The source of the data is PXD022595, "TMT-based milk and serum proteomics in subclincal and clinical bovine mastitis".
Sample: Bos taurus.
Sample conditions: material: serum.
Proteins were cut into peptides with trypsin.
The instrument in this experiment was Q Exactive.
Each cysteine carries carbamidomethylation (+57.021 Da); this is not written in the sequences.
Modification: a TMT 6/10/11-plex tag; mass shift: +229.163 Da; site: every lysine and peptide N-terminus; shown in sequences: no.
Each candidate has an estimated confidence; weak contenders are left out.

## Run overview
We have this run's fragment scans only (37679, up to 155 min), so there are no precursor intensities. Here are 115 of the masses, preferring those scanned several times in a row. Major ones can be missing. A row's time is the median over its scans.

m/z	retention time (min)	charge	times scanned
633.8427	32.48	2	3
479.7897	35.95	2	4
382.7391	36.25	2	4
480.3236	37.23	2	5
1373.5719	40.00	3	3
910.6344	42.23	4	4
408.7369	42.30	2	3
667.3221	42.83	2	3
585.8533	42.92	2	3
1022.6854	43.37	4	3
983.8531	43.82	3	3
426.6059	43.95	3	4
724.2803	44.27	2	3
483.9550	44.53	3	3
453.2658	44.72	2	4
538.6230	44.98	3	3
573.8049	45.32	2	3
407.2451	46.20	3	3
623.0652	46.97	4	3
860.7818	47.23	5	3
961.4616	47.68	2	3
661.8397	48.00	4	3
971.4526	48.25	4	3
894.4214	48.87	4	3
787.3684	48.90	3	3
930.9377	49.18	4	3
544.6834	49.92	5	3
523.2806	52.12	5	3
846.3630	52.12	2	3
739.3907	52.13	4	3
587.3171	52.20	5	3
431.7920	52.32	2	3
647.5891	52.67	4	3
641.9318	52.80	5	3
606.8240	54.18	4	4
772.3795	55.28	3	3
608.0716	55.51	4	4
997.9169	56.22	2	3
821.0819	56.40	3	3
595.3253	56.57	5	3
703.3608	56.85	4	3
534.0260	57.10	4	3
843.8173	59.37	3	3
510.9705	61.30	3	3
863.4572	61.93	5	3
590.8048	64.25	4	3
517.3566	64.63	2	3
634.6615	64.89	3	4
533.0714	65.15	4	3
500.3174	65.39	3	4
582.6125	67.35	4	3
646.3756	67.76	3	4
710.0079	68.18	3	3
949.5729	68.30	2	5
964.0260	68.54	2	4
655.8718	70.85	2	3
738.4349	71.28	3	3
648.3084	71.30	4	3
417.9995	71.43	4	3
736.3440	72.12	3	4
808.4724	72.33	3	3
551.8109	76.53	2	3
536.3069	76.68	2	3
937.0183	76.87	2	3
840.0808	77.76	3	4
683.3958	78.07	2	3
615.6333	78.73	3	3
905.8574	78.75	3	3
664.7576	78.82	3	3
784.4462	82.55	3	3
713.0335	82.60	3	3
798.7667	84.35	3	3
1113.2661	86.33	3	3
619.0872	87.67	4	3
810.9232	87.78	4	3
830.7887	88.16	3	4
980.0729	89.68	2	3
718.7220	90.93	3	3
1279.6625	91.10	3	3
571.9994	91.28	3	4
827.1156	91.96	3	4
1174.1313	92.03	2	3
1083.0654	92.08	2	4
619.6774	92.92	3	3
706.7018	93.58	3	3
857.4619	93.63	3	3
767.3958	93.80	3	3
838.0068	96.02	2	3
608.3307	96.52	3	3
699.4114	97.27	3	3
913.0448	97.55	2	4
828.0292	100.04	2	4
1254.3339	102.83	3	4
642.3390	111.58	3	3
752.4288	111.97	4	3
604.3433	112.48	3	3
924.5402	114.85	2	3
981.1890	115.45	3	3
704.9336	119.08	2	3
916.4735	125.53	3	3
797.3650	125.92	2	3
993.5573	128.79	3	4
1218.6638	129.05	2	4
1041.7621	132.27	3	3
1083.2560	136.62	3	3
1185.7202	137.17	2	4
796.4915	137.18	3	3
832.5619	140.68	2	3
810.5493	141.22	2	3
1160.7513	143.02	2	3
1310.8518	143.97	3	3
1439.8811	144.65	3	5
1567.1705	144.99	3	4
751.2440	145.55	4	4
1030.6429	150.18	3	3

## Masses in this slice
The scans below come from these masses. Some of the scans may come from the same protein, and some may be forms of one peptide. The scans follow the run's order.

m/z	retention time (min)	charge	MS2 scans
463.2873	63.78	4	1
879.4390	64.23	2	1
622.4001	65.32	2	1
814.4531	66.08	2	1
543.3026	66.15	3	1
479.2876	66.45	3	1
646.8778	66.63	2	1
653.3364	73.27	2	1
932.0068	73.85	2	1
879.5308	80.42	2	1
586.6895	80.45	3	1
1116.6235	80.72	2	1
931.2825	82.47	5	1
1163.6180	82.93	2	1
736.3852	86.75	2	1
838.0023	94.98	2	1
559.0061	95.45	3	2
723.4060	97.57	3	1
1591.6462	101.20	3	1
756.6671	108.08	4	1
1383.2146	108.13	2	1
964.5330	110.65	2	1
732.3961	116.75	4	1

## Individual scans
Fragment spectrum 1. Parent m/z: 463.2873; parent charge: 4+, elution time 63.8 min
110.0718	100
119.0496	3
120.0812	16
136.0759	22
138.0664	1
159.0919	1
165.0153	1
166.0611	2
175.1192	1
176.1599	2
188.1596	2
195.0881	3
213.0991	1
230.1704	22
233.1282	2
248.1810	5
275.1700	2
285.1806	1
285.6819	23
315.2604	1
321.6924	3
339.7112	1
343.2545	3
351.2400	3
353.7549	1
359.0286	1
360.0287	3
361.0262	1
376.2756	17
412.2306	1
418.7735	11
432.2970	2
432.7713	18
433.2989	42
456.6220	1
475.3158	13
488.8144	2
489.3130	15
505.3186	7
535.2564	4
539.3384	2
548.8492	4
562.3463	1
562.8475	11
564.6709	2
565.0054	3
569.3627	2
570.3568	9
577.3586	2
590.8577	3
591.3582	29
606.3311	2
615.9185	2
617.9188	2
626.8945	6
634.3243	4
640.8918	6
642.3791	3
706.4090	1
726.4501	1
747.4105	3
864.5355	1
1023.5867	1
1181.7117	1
Candidate: GKGYIFGVHGK (99%)
From: Pentraxin family member (CRP, C4T8B4)
Peaks accounted for: immonium H (110.07), immonium F (120.08), immonium Y (136.08), int HG (195.09), cleaved tag (230.17), y3(2+) (285.68), b3(2+) (351.24), y1 (376.28), b4(2+) (432.77), y2 (433.30), b5(2+) (489.31), b6(2+) (562.85), y3 (570.36), b7(2+) (591.36), b8(2+) (640.89), y5 (726.45), b4 (864.54), b7 (1181.71)

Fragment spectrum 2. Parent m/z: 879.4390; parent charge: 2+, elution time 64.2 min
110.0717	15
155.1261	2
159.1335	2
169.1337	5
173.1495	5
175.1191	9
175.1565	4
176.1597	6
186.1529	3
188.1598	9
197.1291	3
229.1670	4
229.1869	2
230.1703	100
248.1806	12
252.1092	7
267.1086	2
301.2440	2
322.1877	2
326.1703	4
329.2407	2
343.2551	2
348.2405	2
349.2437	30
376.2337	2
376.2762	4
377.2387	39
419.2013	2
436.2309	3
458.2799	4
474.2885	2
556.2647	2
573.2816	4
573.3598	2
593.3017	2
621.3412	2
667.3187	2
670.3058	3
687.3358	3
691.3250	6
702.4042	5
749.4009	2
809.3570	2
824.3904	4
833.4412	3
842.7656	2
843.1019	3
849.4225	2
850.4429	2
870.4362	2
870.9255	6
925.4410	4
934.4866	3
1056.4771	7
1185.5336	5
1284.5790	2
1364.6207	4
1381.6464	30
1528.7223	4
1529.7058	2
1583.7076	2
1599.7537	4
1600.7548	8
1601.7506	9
Candidate: FPVEMTHNHNFR (99%)
From: Serpin family D member 1 (SERPIND1, F6R4P6)
Peaks accounted for: immonium H (110.07), int PV-28 (169.13), y1 (175.12), int PV (197.13), cleaved tag (230.17), int HN (252.11), y2 (322.19), int PVE (326.17), a1 (349.24), b1 (377.24), y3-17 (419.20), y3 (436.23), b2 (474.29), y4-17 (556.26), y4 (573.28), b3 (573.36), b8(2+) (593.30), y5-17 (670.31), y5 (687.34), y11(2+) (691.33), b4 (702.40), y6 (824.39), b5 (833.44), prec-18(2+) (870.44), prec-17(2+) (870.93), y7 (925.44), b6 (934.49), y8 (1056.48), y9 (1185.53), y10 (1284.58), y11-17 (1364.62), y11 (1381.65)

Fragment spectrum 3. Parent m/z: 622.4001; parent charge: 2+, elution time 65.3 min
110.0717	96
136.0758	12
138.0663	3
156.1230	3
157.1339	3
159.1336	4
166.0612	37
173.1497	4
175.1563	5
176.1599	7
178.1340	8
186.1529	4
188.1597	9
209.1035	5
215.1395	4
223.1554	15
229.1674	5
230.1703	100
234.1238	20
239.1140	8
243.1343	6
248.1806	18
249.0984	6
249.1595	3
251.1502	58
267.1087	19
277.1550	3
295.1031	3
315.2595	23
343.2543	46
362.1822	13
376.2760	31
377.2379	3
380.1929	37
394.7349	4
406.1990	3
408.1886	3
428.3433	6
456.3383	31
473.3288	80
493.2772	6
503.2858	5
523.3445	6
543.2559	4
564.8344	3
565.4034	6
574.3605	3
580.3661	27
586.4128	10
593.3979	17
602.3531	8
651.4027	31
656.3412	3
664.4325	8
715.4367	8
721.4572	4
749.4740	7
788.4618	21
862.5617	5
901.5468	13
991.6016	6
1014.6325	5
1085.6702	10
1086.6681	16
Candidate: LLHAGFK (99%)
From: Prothrombin (F2, P00735)
Peaks accounted for: immonium H (110.07), cleaved tag (230.17), a1 (315.26), b1 (343.25), y1 (376.28), y5(2+) (394.73), a2 (428.34), b2 (456.34), y2 (523.34), a3 (565.40), y3 (580.37), b3 (593.40), y4 (651.40), b4 (664.43), b5 (721.46), y5 (788.46), y6 (901.55)

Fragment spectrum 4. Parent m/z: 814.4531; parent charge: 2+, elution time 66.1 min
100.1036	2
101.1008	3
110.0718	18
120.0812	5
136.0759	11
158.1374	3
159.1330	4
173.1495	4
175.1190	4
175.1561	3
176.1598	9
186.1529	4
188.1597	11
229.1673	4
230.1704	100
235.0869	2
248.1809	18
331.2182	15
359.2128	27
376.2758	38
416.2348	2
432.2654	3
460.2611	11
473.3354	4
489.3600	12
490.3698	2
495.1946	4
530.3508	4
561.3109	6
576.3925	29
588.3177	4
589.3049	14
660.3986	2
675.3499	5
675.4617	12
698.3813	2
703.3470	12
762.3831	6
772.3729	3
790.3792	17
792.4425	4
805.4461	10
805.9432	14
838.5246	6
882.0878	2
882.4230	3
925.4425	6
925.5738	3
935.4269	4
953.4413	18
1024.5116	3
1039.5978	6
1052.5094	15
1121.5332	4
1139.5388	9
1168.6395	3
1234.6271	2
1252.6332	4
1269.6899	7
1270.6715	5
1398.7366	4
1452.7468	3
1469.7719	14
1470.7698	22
Candidate: ETENSYVSLK (99%)
From: Pentraxin family member (CRP, C4T8B4)
Peaks accounted for: immonium Y (136.08), cleaved tag (230.17), a1 (331.22), b1 (359.21), y1 (376.28), a2 (432.27), b2 (460.26), y2 (489.36), a3 (561.31), y3 (576.39), b3 (589.30), a4 (675.35), y4 (675.46), b4 (703.35), a5 (762.38), b5-18 (772.37), b5 (790.38), prec-18(2+) (805.45), prec-17(2+) (805.94), y5 (838.52), a6 (925.44), b6-18 (935.43), b6 (953.44), a7 (1024.51), y7 (1039.60), b7 (1052.51), b8-18 (1121.53), b8 (1139.54), y8 (1168.64), b9-18 (1234.63), b9 (1252.63), y9 (1269.69)

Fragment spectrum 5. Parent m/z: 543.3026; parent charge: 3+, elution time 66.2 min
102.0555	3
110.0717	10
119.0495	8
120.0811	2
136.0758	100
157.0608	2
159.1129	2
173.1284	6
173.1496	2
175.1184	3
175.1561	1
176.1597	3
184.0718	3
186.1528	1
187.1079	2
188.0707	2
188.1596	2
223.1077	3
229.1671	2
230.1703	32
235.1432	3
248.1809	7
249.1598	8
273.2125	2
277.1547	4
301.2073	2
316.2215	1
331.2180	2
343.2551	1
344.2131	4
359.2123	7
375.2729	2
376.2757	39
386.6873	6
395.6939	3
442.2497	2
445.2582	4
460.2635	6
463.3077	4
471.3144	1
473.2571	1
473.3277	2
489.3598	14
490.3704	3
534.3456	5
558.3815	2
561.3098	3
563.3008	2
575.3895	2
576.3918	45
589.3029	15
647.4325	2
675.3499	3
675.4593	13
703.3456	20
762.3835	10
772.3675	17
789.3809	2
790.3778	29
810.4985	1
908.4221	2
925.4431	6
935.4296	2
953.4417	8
The same neutral mass as scan 4, in a different charge state and at about the same time. Shared peaks include that scan's b3, b4, b5, b6, y1, y2, y3 and y4.
Candidate: ETENSYVSLK (99%)
From: Pentraxin family member (CRP, C4T8B4)
Peaks accounted for: immonium E (102.06), immonium Y (136.08), int VS-28 (159.11), int VS (187.11), cleaved tag (230.17), a1 (331.22), b1 (359.21), y1 (376.28), b2-18 (442.25), b2 (460.26), y2 (489.36), y3-18 (558.38), a3 (561.31), y3 (576.39), b3 (589.30), a4 (675.35), y4 (675.46), b4 (703.35), a5 (762.38), b5-18 (772.37), b5 (790.38), a6 (925.44), b6-18 (935.43), b6 (953.44)

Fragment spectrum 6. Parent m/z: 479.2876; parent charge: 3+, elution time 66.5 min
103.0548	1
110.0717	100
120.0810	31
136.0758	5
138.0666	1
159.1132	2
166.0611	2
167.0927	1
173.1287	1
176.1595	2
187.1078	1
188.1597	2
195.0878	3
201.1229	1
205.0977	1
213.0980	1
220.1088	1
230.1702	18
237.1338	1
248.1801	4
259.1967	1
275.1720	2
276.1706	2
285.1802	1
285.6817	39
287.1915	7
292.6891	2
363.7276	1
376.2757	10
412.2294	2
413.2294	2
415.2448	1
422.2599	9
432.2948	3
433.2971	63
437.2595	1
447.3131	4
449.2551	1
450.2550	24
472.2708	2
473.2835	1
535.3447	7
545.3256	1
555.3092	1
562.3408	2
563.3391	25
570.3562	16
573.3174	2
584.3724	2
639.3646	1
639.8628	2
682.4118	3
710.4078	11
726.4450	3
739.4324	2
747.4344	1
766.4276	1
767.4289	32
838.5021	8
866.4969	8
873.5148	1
Compared with scan 1, the neutral mass is about 414.28 Da lighter. The peaks in common include that scan's y1, y2, y3, y3(2+) and y5. Moved by the same mass: scan 1's b4 to 450.26 (b2 here), b7 to 767.43 (b5 here).
Candidate: GYIFGVHGK (99%)
From: Pentraxin family member (CRP, C4T8B4)
Peaks accounted for: immonium H (110.07), immonium F (120.08), immonium Y (136.08), int HG-28 (167.09), int HG (195.09), int FG (205.10), cleaved tag (230.17), int VH (237.13), a1 (259.20), y3(2+) (285.68), b1 (287.19), y5(2+) (363.73), y1 (376.28), a2 (422.26), y2 (433.30), y6(2+) (437.26), b2 (450.26), prec-18(3+) (473.28), a3 (535.34), b3-18 (545.33), b3 (563.34), y3 (570.36), a4 (682.41), b4 (710.41), y5 (726.45), a5 (739.43), b5 (767.43), a6 (838.50), b6 (866.50), y6 (873.51)

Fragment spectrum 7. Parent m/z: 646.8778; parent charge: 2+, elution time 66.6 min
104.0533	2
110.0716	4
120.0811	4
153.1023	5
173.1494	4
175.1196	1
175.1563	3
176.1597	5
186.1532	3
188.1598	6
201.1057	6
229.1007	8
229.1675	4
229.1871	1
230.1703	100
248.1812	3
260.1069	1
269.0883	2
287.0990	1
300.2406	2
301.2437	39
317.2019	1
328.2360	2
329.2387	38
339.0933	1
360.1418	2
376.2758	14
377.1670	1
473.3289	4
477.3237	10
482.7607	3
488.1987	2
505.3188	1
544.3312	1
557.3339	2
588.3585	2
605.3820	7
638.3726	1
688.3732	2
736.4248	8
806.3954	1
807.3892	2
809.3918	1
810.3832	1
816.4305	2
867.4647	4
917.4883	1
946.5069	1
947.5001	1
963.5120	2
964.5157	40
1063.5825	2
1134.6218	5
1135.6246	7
Candidate: VPMMQTK (99%)
From: Serpin family D member 1 (SERPIND1, F6R4P6)
Peaks accounted for: immonium M (104.05), int PM-28 (201.11), int PM (229.10), cleaved tag (230.17), int MQ (260.11), a1 (301.24), b1 (329.24), int PMM (360.14), y1 (376.28), y2 (477.32), y6(2+) (482.76), int PMMQ (488.20), b3 (557.33), y3-17 (588.36), y3 (605.38), b4 (688.37), y4 (736.42), b5 (816.43), y5 (867.46), y6-18 (946.51), y6 (964.52)

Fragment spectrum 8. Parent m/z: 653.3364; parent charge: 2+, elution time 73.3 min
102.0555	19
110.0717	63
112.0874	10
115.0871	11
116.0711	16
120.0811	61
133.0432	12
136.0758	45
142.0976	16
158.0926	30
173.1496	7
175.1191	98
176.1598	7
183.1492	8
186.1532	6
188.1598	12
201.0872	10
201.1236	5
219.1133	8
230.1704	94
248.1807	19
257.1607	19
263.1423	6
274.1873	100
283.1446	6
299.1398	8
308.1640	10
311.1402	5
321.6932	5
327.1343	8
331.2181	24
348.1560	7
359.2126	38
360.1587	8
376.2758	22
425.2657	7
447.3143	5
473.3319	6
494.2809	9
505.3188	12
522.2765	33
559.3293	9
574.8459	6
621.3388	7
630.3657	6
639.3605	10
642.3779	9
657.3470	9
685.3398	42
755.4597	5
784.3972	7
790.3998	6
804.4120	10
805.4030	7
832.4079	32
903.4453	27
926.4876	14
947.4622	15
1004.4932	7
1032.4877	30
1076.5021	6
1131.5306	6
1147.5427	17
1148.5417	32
Candidate: EYYFAEVR (99%)
From: Serpin family D member 1 (SERPIND1, F6R4P6)
Peaks accounted for: immonium E (102.06), immonium R-17 (112.09), immonium F (120.08), immonium Y (136.08), y1-17 (158.09), y1 (175.12), int AE (201.09), int FA (219.11), cleaved tag (230.17), y2-17 (257.16), y2 (274.19), int YF-28 (283.14), int YY-28 (299.14), int YF (311.14), int YY (327.13), a1 (331.22), int FAE (348.16), b1 (359.21), a2 (494.28), b2 (522.28), y5 (621.34), a3 (657.35), b3 (685.34), y6 (784.40), a4 (804.41), b4 (832.41), b5 (903.45), y7 (947.46), a6 (1004.49), b6 (1032.49)

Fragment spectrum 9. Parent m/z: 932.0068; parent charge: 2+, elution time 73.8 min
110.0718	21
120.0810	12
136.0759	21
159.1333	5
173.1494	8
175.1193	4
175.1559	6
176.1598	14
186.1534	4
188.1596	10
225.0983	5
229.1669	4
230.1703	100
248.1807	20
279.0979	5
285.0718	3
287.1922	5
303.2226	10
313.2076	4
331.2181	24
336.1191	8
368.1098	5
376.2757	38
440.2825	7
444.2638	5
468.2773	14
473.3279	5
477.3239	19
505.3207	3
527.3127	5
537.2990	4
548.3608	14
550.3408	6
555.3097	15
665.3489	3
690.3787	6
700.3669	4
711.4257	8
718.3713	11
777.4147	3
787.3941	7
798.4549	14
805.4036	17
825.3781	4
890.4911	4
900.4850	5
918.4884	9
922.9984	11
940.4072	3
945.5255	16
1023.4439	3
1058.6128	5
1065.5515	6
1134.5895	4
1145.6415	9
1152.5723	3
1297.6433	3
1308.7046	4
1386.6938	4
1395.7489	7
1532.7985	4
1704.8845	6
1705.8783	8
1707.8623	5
Candidate: THSYSIFSYATK (99%)
From: Pentraxin family member (CRP, C4T8B4)
Peaks accounted for: immonium H (110.07), immonium F (120.08), immonium Y (136.08), int HS (225.10), cleaved tag (230.17), a1 (303.22), b1 (331.22), y1 (376.28), a2 (440.28), b2 (468.28), y2 (477.32), a3 (527.31), b3-18 (537.30), y3 (548.36), b3 (555.31), a4 (690.38), b4-18 (700.37), y4 (711.43), b4 (718.37), a5 (777.41), b5-18 (787.39), y5 (798.45), b5 (805.40), a6 (890.49), b6-18 (900.49), b6 (918.49), prec-18(2+) (923.00), y6 (945.53), y7 (1058.61), b7 (1065.55), b8-18 (1134.59), y8 (1145.64), b9-18 (1297.64), y9 (1308.70), b10 (1386.69), y10 (1395.75), y11 (1532.80)

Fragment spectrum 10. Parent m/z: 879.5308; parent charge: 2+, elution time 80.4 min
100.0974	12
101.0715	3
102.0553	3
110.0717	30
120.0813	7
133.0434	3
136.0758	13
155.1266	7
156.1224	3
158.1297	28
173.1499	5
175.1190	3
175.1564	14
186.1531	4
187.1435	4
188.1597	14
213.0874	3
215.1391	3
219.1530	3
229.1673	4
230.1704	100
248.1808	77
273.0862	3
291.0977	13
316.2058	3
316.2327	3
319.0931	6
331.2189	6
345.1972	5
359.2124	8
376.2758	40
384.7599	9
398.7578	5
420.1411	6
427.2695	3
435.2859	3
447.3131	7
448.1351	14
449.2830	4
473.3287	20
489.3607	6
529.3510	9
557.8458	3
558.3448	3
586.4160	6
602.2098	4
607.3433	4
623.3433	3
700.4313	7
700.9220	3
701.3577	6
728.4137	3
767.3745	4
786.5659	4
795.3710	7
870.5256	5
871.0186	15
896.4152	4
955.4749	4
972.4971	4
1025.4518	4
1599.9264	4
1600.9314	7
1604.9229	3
Candidate: ENLDRDIALLK (99%)
From: Prothrombin (F2, P00735)
Peaks accounted for: immonium E (102.06), cleaved tag (230.17), a1 (331.22), b1 (359.21), y1 (376.28), y2 (489.36), y7(2+) (529.35), a3 (558.34), y10(2+) (700.43), y5 (786.57), prec-18(2+) (870.53), prec-17(2+) (871.02), b6-17 (955.47), b6 (972.50)

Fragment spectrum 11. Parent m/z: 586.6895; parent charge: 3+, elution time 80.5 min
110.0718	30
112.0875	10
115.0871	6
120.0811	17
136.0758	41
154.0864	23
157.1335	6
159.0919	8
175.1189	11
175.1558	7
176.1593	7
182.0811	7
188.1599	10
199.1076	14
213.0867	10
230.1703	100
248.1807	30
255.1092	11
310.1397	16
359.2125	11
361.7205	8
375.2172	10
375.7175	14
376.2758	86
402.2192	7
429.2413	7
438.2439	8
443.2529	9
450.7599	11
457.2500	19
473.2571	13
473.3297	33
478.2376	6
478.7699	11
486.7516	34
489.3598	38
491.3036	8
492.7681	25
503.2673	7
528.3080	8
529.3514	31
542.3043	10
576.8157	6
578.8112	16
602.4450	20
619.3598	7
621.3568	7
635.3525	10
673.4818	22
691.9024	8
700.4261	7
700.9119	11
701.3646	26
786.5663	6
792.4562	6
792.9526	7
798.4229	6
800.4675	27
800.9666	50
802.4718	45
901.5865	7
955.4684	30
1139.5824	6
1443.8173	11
Same neutral mass as scan 10, in a different charge state and at about the same time. The peaks in common include that scan's b1, y1, y2, y5, y7(2+) and y10(2+).
Candidate: ENLDRDIALLK (99%)
From: Prothrombin (F2, P00735)
Peaks accounted for: immonium R-17 (112.09), cleaved tag (230.17), b1 (359.21), y1 (376.28), b5(2+) (429.24), b2 (473.26), b6-17(2+) (478.24), b6(2+) (486.75), y2 (489.36), y7(2+) (529.35), b8(2+) (578.81), y3 (602.45), b9(2+) (635.35), y4 (673.48), b10(2+) (691.90), y10(2+) (700.43), b4 (701.36), y5 (786.57), y6 (901.59), b6-17 (955.47), b8-17 (1139.58)

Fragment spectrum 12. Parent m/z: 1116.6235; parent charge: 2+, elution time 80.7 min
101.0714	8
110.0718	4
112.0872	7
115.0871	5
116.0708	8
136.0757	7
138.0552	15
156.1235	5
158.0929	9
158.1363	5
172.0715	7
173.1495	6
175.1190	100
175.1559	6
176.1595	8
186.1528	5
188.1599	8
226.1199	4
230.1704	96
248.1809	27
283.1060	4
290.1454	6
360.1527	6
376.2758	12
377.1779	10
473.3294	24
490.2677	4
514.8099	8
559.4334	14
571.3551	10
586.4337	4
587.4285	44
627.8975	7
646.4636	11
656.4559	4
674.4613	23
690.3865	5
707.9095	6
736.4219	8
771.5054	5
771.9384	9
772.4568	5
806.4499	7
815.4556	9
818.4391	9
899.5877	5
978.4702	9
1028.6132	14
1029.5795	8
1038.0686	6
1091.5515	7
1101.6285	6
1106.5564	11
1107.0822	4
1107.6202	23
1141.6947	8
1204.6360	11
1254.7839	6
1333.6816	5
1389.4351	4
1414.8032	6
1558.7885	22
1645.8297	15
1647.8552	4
Candidate: KSPQELLCGASLISDR (99%)
From: Prothrombin (F2, P00735)
Peaks accounted for: immonium Q (101.07), immonium R-17 (112.09), y1-17 (158.09), y1 (175.12), int PQ (226.12), cleaved tag (230.17), y2 (290.15), y3-17 (360.15), y3 (377.18), y4 (490.27), a1 (559.43), b1 (587.43), a2 (646.46), b2-18 (656.46), b2 (674.46), y6 (690.39), b8(2+) (707.91), b9(2+) (736.42), b3 (771.51), b10(2+) (771.94), b11-18(2+) (806.45), b11(2+) (815.46), y8 (818.44), y9 (978.47), b5 (1028.61), b15(2+) (1029.58), y10 (1091.55), prec-18(2+) (1107.62), b6 (1141.69), y11 (1204.64), b7 (1254.78), y12 (1333.68), b8 (1414.80), y14 (1558.79), y15 (1645.83)

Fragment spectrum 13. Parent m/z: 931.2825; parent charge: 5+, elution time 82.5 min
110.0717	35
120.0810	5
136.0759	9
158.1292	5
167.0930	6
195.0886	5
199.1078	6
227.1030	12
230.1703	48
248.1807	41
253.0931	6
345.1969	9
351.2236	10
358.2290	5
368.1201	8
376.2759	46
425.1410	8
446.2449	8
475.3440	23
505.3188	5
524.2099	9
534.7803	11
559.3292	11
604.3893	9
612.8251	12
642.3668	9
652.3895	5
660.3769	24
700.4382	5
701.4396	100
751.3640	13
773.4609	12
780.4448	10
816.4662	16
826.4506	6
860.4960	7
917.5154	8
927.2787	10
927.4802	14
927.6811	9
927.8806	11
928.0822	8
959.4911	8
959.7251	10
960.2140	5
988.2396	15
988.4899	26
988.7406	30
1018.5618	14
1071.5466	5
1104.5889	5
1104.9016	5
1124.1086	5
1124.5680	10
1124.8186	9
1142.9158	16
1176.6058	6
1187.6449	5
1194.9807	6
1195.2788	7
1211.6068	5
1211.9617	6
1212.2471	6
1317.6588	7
Candidate: unidentified

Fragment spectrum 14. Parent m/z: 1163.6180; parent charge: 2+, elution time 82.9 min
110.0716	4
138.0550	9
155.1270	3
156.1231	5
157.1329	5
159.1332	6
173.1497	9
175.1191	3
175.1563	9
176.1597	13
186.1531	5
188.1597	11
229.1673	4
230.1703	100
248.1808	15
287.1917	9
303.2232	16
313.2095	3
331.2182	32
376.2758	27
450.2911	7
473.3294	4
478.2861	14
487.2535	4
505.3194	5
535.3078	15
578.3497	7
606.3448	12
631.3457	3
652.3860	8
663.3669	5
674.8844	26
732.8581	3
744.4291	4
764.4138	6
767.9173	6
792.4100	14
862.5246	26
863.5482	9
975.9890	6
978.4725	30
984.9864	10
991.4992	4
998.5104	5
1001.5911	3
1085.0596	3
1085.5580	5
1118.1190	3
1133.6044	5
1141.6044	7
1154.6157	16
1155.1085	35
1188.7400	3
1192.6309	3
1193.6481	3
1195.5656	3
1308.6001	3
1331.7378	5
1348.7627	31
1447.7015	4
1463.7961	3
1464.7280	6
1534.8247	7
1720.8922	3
Candidate: TFGAGEADCGLRPLFEK (99%)
From: Prothrombin (F2, P00735)
Peaks accounted for: cleaved tag (230.17), a1 (303.22), b1 (331.22), y1 (376.28), a2 (450.29), b2 (478.29), int PLFE (487.25), y2 (505.32), b3 (535.31), a4 (578.35), b4 (606.34), y3 (652.39), b5 (663.37), y9(2+) (674.88), b12(2+) (732.86), a6 (764.41), y11(2+) (767.92), b6 (792.41), y5 (862.52), b16(2+) (975.99), b8 (978.47), y16(2+) (998.51), y6-17 (1001.59), prec-18(2+) (1154.62), prec-17(2+) (1155.11), y8 (1188.74), b11 (1308.60), y9-17 (1331.74), y9 (1348.76), y10 (1463.80), y11 (1534.82), y13 (1720.89)

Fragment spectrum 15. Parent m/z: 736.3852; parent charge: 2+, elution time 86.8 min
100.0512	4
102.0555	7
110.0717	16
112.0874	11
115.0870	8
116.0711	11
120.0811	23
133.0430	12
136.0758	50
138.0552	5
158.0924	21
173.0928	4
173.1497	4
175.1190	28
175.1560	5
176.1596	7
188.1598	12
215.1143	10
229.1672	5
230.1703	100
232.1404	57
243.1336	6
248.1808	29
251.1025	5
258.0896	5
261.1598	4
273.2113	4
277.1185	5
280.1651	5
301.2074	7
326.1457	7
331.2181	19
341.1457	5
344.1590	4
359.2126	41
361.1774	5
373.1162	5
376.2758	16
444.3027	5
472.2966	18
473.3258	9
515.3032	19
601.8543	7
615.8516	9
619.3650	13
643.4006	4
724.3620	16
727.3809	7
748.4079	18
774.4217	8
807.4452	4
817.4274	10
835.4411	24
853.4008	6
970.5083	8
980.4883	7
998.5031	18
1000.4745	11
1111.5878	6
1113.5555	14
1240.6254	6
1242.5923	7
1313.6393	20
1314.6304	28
Candidate: ELFESYIEGR (99%)
From: Prothrombin (F2, P00735)
Peaks accounted for: immonium E (102.06), immonium R-17 (112.09), immonium F (120.08), immonium Y (136.08), y1-17 (158.09), y1 (175.12), y2-17 (215.11), cleaved tag (230.17), y2 (232.14), int IE (243.13), int SY (251.10), int LF (261.16), int FE (277.12), a1 (331.22), y3-17 (344.16), b1 (359.21), a2 (444.30), b2 (472.30), b3 (619.37), y6 (724.36), prec-18(2+) (727.38), b4 (748.41), a5 (807.45), b5-18 (817.43), b5 (835.44), y7 (853.40), a6 (970.51), b6-18 (980.49), b6 (998.50), y8 (1000.47), b7 (1111.59), y9 (1113.56), b8 (1240.63)

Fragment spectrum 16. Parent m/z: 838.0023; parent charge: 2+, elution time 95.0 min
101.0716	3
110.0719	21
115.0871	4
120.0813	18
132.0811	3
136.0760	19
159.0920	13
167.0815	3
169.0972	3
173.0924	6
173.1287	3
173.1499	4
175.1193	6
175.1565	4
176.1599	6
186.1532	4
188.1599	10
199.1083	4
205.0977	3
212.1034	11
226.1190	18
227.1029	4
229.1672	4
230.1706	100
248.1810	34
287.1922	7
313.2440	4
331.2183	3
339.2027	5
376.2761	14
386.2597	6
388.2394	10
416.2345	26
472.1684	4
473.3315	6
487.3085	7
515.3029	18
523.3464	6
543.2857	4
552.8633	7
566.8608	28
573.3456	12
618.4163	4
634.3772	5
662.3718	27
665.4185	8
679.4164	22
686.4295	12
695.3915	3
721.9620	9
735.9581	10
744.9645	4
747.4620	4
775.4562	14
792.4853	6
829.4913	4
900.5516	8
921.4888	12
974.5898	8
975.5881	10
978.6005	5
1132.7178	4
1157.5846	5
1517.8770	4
Candidate: GEVFIKPQLW (99%)
From: Pentraxin family member (CRP, C4T8B4)
Peaks accounted for: immonium Q (101.07), immonium F (120.08), immonium W (159.09), y1 (205.10), cleaved tag (230.17), b1 (287.19), int PQL (339.20), a2 (388.24), b2 (416.23), a3 (487.31), b3 (515.30), b6(2+) (566.86), int FIK (618.42), a4 (634.38), b4 (662.37), b8(2+) (679.42), b9(2+) (735.96), a5 (747.46), b5 (775.46), prec-17(2+) (829.49), y5 (900.55), b6 (1132.72)

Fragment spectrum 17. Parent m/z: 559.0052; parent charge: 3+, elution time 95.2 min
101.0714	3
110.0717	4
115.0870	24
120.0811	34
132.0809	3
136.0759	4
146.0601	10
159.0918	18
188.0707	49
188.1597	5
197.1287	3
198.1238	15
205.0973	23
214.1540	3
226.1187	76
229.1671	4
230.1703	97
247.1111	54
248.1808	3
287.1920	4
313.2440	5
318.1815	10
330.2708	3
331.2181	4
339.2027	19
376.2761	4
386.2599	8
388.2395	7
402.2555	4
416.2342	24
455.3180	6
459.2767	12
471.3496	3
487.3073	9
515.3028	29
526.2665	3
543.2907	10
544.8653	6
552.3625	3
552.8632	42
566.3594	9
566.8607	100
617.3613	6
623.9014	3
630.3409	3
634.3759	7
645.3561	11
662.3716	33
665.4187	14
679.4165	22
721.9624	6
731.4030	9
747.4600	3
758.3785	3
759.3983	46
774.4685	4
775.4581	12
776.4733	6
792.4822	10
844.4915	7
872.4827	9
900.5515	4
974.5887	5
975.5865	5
Same neutral mass as scan 16, in a different charge state and at about the same time. The peaks in common include scan 16's b2, b3, b4, b5, b6(2+), b8(2+), y1 and y5.
Candidate: GEVFIKPQLW (99%)
From: Pentraxin family member (CRP, C4T8B4)
Peaks accounted for: immonium Q (101.07), immonium F (120.08), immonium W (159.09), y1 (205.10), cleaved tag (230.17), b1 (287.19), y2 (318.18), int PQL (339.20), a2 (388.24), b2 (416.23), a3 (487.31), b3 (515.30), y4-17 (526.27), y4 (543.29), b6(2+) (566.86), a4 (634.38), b4 (662.37), b8(2+) (679.42), a5 (747.46), b5 (775.46), y5 (900.55)

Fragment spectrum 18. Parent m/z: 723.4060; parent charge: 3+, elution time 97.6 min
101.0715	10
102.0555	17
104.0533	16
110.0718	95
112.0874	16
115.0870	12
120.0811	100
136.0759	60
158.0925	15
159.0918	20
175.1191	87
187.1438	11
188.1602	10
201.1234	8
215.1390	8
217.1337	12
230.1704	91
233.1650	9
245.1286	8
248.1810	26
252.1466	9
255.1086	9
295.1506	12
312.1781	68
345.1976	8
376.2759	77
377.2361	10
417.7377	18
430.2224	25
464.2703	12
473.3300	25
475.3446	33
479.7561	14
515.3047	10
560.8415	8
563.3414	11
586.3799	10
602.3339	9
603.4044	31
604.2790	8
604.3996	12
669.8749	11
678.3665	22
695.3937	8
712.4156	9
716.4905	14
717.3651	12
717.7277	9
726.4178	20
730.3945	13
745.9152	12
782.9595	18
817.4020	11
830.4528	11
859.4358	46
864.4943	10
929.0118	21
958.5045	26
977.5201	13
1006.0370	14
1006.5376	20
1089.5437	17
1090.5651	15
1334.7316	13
Candidate: FSVDRPFLFLIYEHR (90%)
From: Serpin family D member 1 (SERPIND1, F6R4P6)
Peaks accounted for: immonium E (102.06), immonium H (110.07), immonium R-17 (112.09), immonium F (120.08), immonium Y (136.08), y1-17 (158.09), y1 (175.12), int PF-28 (217.13), cleaved tag (230.17), int PF (245.13), y2-17 (295.15), y2 (312.18), b1 (377.24), b5(2+) (417.74), b2 (464.27), b3 (563.34), y4 (604.28), b9(2+) (669.87), b4 (678.37), y5 (717.37), prec-17(3+) (717.73), b10(2+) (726.42), y11(2+) (745.92), b11(2+) (782.96), y6 (830.45), b12(2+) (864.49), b13(2+) (929.01), y7 (977.52), y10 (1334.73)
Probably co-isolated: SPTSQEVMFLTIQVK (3+, m/z 722.75): y1 (376.28), y2 (475.34), b3 (515.30), b4 (602.33), y3 (603.40), y4 (716.49), b5 (730.39), b6 (859.44), b7 (958.50), b8 (1089.54)

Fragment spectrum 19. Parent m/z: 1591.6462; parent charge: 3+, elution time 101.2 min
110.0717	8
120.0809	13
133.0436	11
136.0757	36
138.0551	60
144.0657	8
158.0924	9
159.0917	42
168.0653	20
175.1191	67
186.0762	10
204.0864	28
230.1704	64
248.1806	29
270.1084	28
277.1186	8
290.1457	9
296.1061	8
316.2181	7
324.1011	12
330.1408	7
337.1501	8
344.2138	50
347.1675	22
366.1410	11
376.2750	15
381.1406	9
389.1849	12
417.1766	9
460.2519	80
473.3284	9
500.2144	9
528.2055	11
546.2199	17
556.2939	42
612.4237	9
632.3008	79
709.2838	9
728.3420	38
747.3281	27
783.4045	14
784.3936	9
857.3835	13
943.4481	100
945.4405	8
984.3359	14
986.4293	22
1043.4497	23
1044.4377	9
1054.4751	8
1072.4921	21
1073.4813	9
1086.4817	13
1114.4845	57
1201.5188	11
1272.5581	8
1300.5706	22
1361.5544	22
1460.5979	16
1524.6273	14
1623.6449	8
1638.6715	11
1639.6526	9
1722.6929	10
Candidate: NPDGDEEGAWCYVADQPGDFEYCDLNYCEEPVDGDLGDR picked at isotope +2 (50%) or NPDGDEEGAWCYVADQPGDFEYCDLN[+0.9840]YCEEPVDGDLGDR picked at isotope +1 (40%) or NPDGDEEGAWCYVADQ[+0.9840]PGDFEYCDLNYCEEPVDGDLGDR picked at isotope +1 (10%)
The 1 Da shift has two readings: isotope or deamidation.
From: Prothrombin (F2, P00735)
Peaks accounted for (best match): immonium F (120.08), immonium C(cam) (133.04), immonium Y (136.08), y1-17 (158.09), immonium W (159.09), y1 (175.12), cleaved tag (230.17), int PDG (270.11), int FE (277.12), y2 (290.15), int CY-28 (296.11), a1 (316.22), int CY (324.10), y3-17 (330.14), b1 (344.21), y3 (347.17), int PGDF (417.18), y4 (460.25), int PGDFE (546.22), b3 (556.29), y6 (632.30), int PGDFEY (709.28), b5 (728.34), y7 (747.33), b6 (857.38), y9 (943.45), b7 (986.43), b8 (1043.45), y10-18 (1054.48), y10 (1072.49), b9 (1114.48), b10 (1300.57), y12 (1361.55), b11 (1460.60), y13 (1524.63), y14 (1638.67)

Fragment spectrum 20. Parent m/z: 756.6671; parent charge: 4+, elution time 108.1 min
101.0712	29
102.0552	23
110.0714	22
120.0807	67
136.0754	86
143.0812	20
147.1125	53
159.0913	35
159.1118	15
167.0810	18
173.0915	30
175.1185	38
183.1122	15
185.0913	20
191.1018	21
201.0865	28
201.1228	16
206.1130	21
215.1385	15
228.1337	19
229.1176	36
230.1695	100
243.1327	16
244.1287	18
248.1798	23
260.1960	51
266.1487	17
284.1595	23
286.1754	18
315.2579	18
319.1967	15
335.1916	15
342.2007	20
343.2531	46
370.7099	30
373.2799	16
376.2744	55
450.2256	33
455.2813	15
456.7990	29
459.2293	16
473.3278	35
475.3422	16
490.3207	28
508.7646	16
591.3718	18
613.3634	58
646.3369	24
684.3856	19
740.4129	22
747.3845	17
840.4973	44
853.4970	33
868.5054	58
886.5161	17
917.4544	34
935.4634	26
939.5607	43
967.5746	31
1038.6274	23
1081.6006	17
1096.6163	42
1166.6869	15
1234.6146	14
Candidate: ETWTTSVAEVQPSVLQVVNLPLVER (90%)
From: Prothrombin (F2, P00735)
Peaks accounted for: immonium Q (101.07), immonium E (102.06), immonium W (159.09), y1 (175.12), cleaved tag (230.17), int PSV-18 (266.15), int PSV (284.16), int LVE (342.20), y5 (613.36), b3 (646.34), b4 (747.38), y7 (840.50), y16-18(2+) (886.52), b6-18 (917.45), b6 (935.46), y8 (939.56), y9 (1038.63), y10 (1166.69), b9 (1234.61)

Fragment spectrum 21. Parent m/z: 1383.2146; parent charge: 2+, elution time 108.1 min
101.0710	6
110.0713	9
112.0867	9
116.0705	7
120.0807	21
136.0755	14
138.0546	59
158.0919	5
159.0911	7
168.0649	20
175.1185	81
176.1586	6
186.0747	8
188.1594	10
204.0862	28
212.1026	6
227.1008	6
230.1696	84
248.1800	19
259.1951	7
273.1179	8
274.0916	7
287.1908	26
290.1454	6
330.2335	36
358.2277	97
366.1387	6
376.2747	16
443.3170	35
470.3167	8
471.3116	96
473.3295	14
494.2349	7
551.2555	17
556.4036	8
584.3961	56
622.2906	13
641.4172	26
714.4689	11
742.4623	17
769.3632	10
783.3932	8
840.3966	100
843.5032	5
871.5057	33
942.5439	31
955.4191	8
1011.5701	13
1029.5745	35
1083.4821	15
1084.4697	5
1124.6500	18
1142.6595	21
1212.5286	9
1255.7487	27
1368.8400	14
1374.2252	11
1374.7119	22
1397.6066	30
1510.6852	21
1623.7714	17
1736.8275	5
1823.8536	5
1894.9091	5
Candidate: GAILGTEASIILGQEQDAFAGGFDR (99%)
From: Pentraxin family member (CRP, C4T8B4)
Peaks accounted for: immonium Q (101.07), immonium R-17 (112.09), immonium F (120.08), y1-17 (158.09), y1 (175.12), cleaved tag (230.17), a1 (259.20), y2-17 (273.12), b1 (287.19), y2 (290.15), a2 (330.23), b2 (358.23), a3 (443.32), b3 (471.31), y4 (494.23), y5 (551.26), a4 (556.40), b4 (584.40), y6 (622.29), b5 (641.42), a6 (714.47), b6 (742.46), y7 (769.36), y8 (840.40), b7 (871.51), b8 (942.54), y9 (955.42), b9-18 (1011.57), b9 (1029.57), y10 (1083.48), b10-18 (1124.65), b10 (1142.66), y11 (1212.53), b11 (1255.75), prec-17(2+) (1374.71), y13 (1397.61), y14 (1510.69), y15 (1623.77), y18 (1894.91)

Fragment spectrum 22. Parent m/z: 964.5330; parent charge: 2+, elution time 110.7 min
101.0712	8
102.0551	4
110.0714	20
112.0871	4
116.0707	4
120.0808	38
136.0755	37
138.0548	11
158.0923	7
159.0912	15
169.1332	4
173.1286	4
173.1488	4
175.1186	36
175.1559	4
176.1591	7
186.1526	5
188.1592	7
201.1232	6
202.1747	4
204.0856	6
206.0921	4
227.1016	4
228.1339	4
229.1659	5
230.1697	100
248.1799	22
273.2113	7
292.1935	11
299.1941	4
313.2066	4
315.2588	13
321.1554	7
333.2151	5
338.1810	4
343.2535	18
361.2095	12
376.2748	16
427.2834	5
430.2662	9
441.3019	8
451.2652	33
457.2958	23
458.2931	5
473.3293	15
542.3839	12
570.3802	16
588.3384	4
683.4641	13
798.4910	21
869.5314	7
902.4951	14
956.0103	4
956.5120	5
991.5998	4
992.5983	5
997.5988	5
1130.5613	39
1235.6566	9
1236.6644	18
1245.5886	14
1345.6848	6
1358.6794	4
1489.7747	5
Candidate: LNLLN[+0.9840]AQFAFDLYR (99%)
From: Serpin family D member 1 (SERPIND1, F6R4P6)
Peaks accounted for: immonium Q (101.07), immonium R-17 (112.09), immonium F (120.08), immonium Y (136.08), y1-17 (158.09), y1 (175.12), int NL (228.13), cleaved tag (230.17), a1 (315.26), y2-17 (321.16), y2 (338.18), b1 (343.25), y3 (451.27), b2 (457.30), a3 (542.38), b3 (570.38), b4 (683.46), b5 (798.49), b6 (869.53), prec-17(2+) (956.01), prec-17(2+) isotope (956.51), y9 (1130.56), y10 (1245.59), y11 (1358.68)

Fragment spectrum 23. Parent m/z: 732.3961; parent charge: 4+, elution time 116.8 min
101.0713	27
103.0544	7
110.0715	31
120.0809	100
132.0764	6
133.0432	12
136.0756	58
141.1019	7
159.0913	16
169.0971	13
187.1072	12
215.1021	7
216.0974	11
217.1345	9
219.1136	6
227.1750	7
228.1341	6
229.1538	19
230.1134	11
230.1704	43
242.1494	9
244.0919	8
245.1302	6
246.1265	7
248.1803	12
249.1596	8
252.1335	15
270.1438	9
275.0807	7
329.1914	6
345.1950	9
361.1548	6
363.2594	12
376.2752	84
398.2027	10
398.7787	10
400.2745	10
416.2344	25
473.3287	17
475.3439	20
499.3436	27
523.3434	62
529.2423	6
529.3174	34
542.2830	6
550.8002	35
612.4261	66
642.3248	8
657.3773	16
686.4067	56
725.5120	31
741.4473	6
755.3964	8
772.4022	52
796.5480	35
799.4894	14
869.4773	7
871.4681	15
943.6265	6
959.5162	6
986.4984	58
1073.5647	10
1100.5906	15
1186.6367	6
Candidate: DALQDVDPATQMLLLNCLYFK (99%)
From: Serpin family D member 1 (SERPIND1, F6R4P6)
Peaks accounted for: immonium Q (101.07), immonium F (120.08), immonium C(cam) (133.04), immonium Y (136.08), int PA-28 (141.10), int PA (169.10), int DV-28 (187.11), int DV (215.10), int QD-28 (216.10), int ML-28 (217.13), int LL (227.18), int LN (228.13), int TQ (230.11), cleaved tag (230.17), int LQ (242.15), int QD (244.09), int ML (245.13), int PAT-18 (252.13), int PAT (270.14), int NC (275.08), b1 (345.20), int TQM (361.15), y1 (376.28), int PATQ (398.20), b2 (416.23), y2 (523.34), int PATQM (529.24), b3 (529.32), int PATQML (642.32), b4 (657.38), y3 (686.41), b5 (772.40), y4 (799.49), b6 (871.47), y5 (959.52), b7 (986.50), y6 (1073.56), y7 (1186.64)

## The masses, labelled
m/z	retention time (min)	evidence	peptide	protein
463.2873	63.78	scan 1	GKGYIFGVHGK	CRP
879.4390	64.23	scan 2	FPVEMTHNHNFR	SERPIND1
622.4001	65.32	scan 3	LLHAGFK	F2
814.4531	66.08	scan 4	ETENSYVSLK	CRP
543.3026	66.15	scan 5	ETENSYVSLK	CRP
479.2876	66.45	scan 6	GYIFGVHGK	CRP
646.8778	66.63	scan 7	VPMMQTK	SERPIND1
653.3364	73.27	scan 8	EYYFAEVR	SERPIND1
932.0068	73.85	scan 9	THSYSIFSYATK	CRP
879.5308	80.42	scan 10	ENLDRDIALLK	F2
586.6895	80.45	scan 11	ENLDRDIALLK	F2
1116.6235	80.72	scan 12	KSPQELLCGASLISDR	F2
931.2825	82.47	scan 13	unknown	-
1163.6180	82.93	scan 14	TFGAGEADCGLRPLFEK	F2
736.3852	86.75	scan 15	ELFESYIEGR	F2
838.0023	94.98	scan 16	GEVFIKPQLW	CRP
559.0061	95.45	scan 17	GEVFIKPQLW	CRP
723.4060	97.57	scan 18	FSVDRPFLFLIYEHR	SERPIND1
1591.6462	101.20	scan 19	NPDGDEEGAWCYVADQPGDFEYCDLNYCEEPVDGDLGDR picked at isotope +2 (uncertain)	F2
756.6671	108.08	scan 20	ETWTTSVAEVQPSVLQVVNLPLVER	F2
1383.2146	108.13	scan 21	GAILGTEASIILGQEQDAFAGGFDR	CRP
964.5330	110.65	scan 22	LNLLN[+0.9840]AQFAFDLYR	SERPIND1
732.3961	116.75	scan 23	DALQDVDPATQMLLLNCLYFK	SERPIND1

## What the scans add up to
- Scans 1, 4, 5, 6, 9, 16, 17 and 21: 6 peptides of Pentraxin family member (CRP, C4T8B4). These scans cover residues 33-42, 65-76, 89-99, 143-167 and 215-224 of its 224 residues.
- Scans 2, 7, 8, 18, 22 and 23: 6 peptides of Serpin family D member 1 (SERPIND1, F6R4P6). These scans cover residues 193-206, 309-316, 343-363, 370-381, 390-396 and 536-550 of its 566 residues.
- Scans 3, 10, 11, 12, 14, 15, 19 and 20: 7 peptides of Prothrombin (F2, P00735). These scans cover residues 265-303, 331-347, 357-366, 387-402, 460-470, 495-501 and 512-536 of its 625 residues.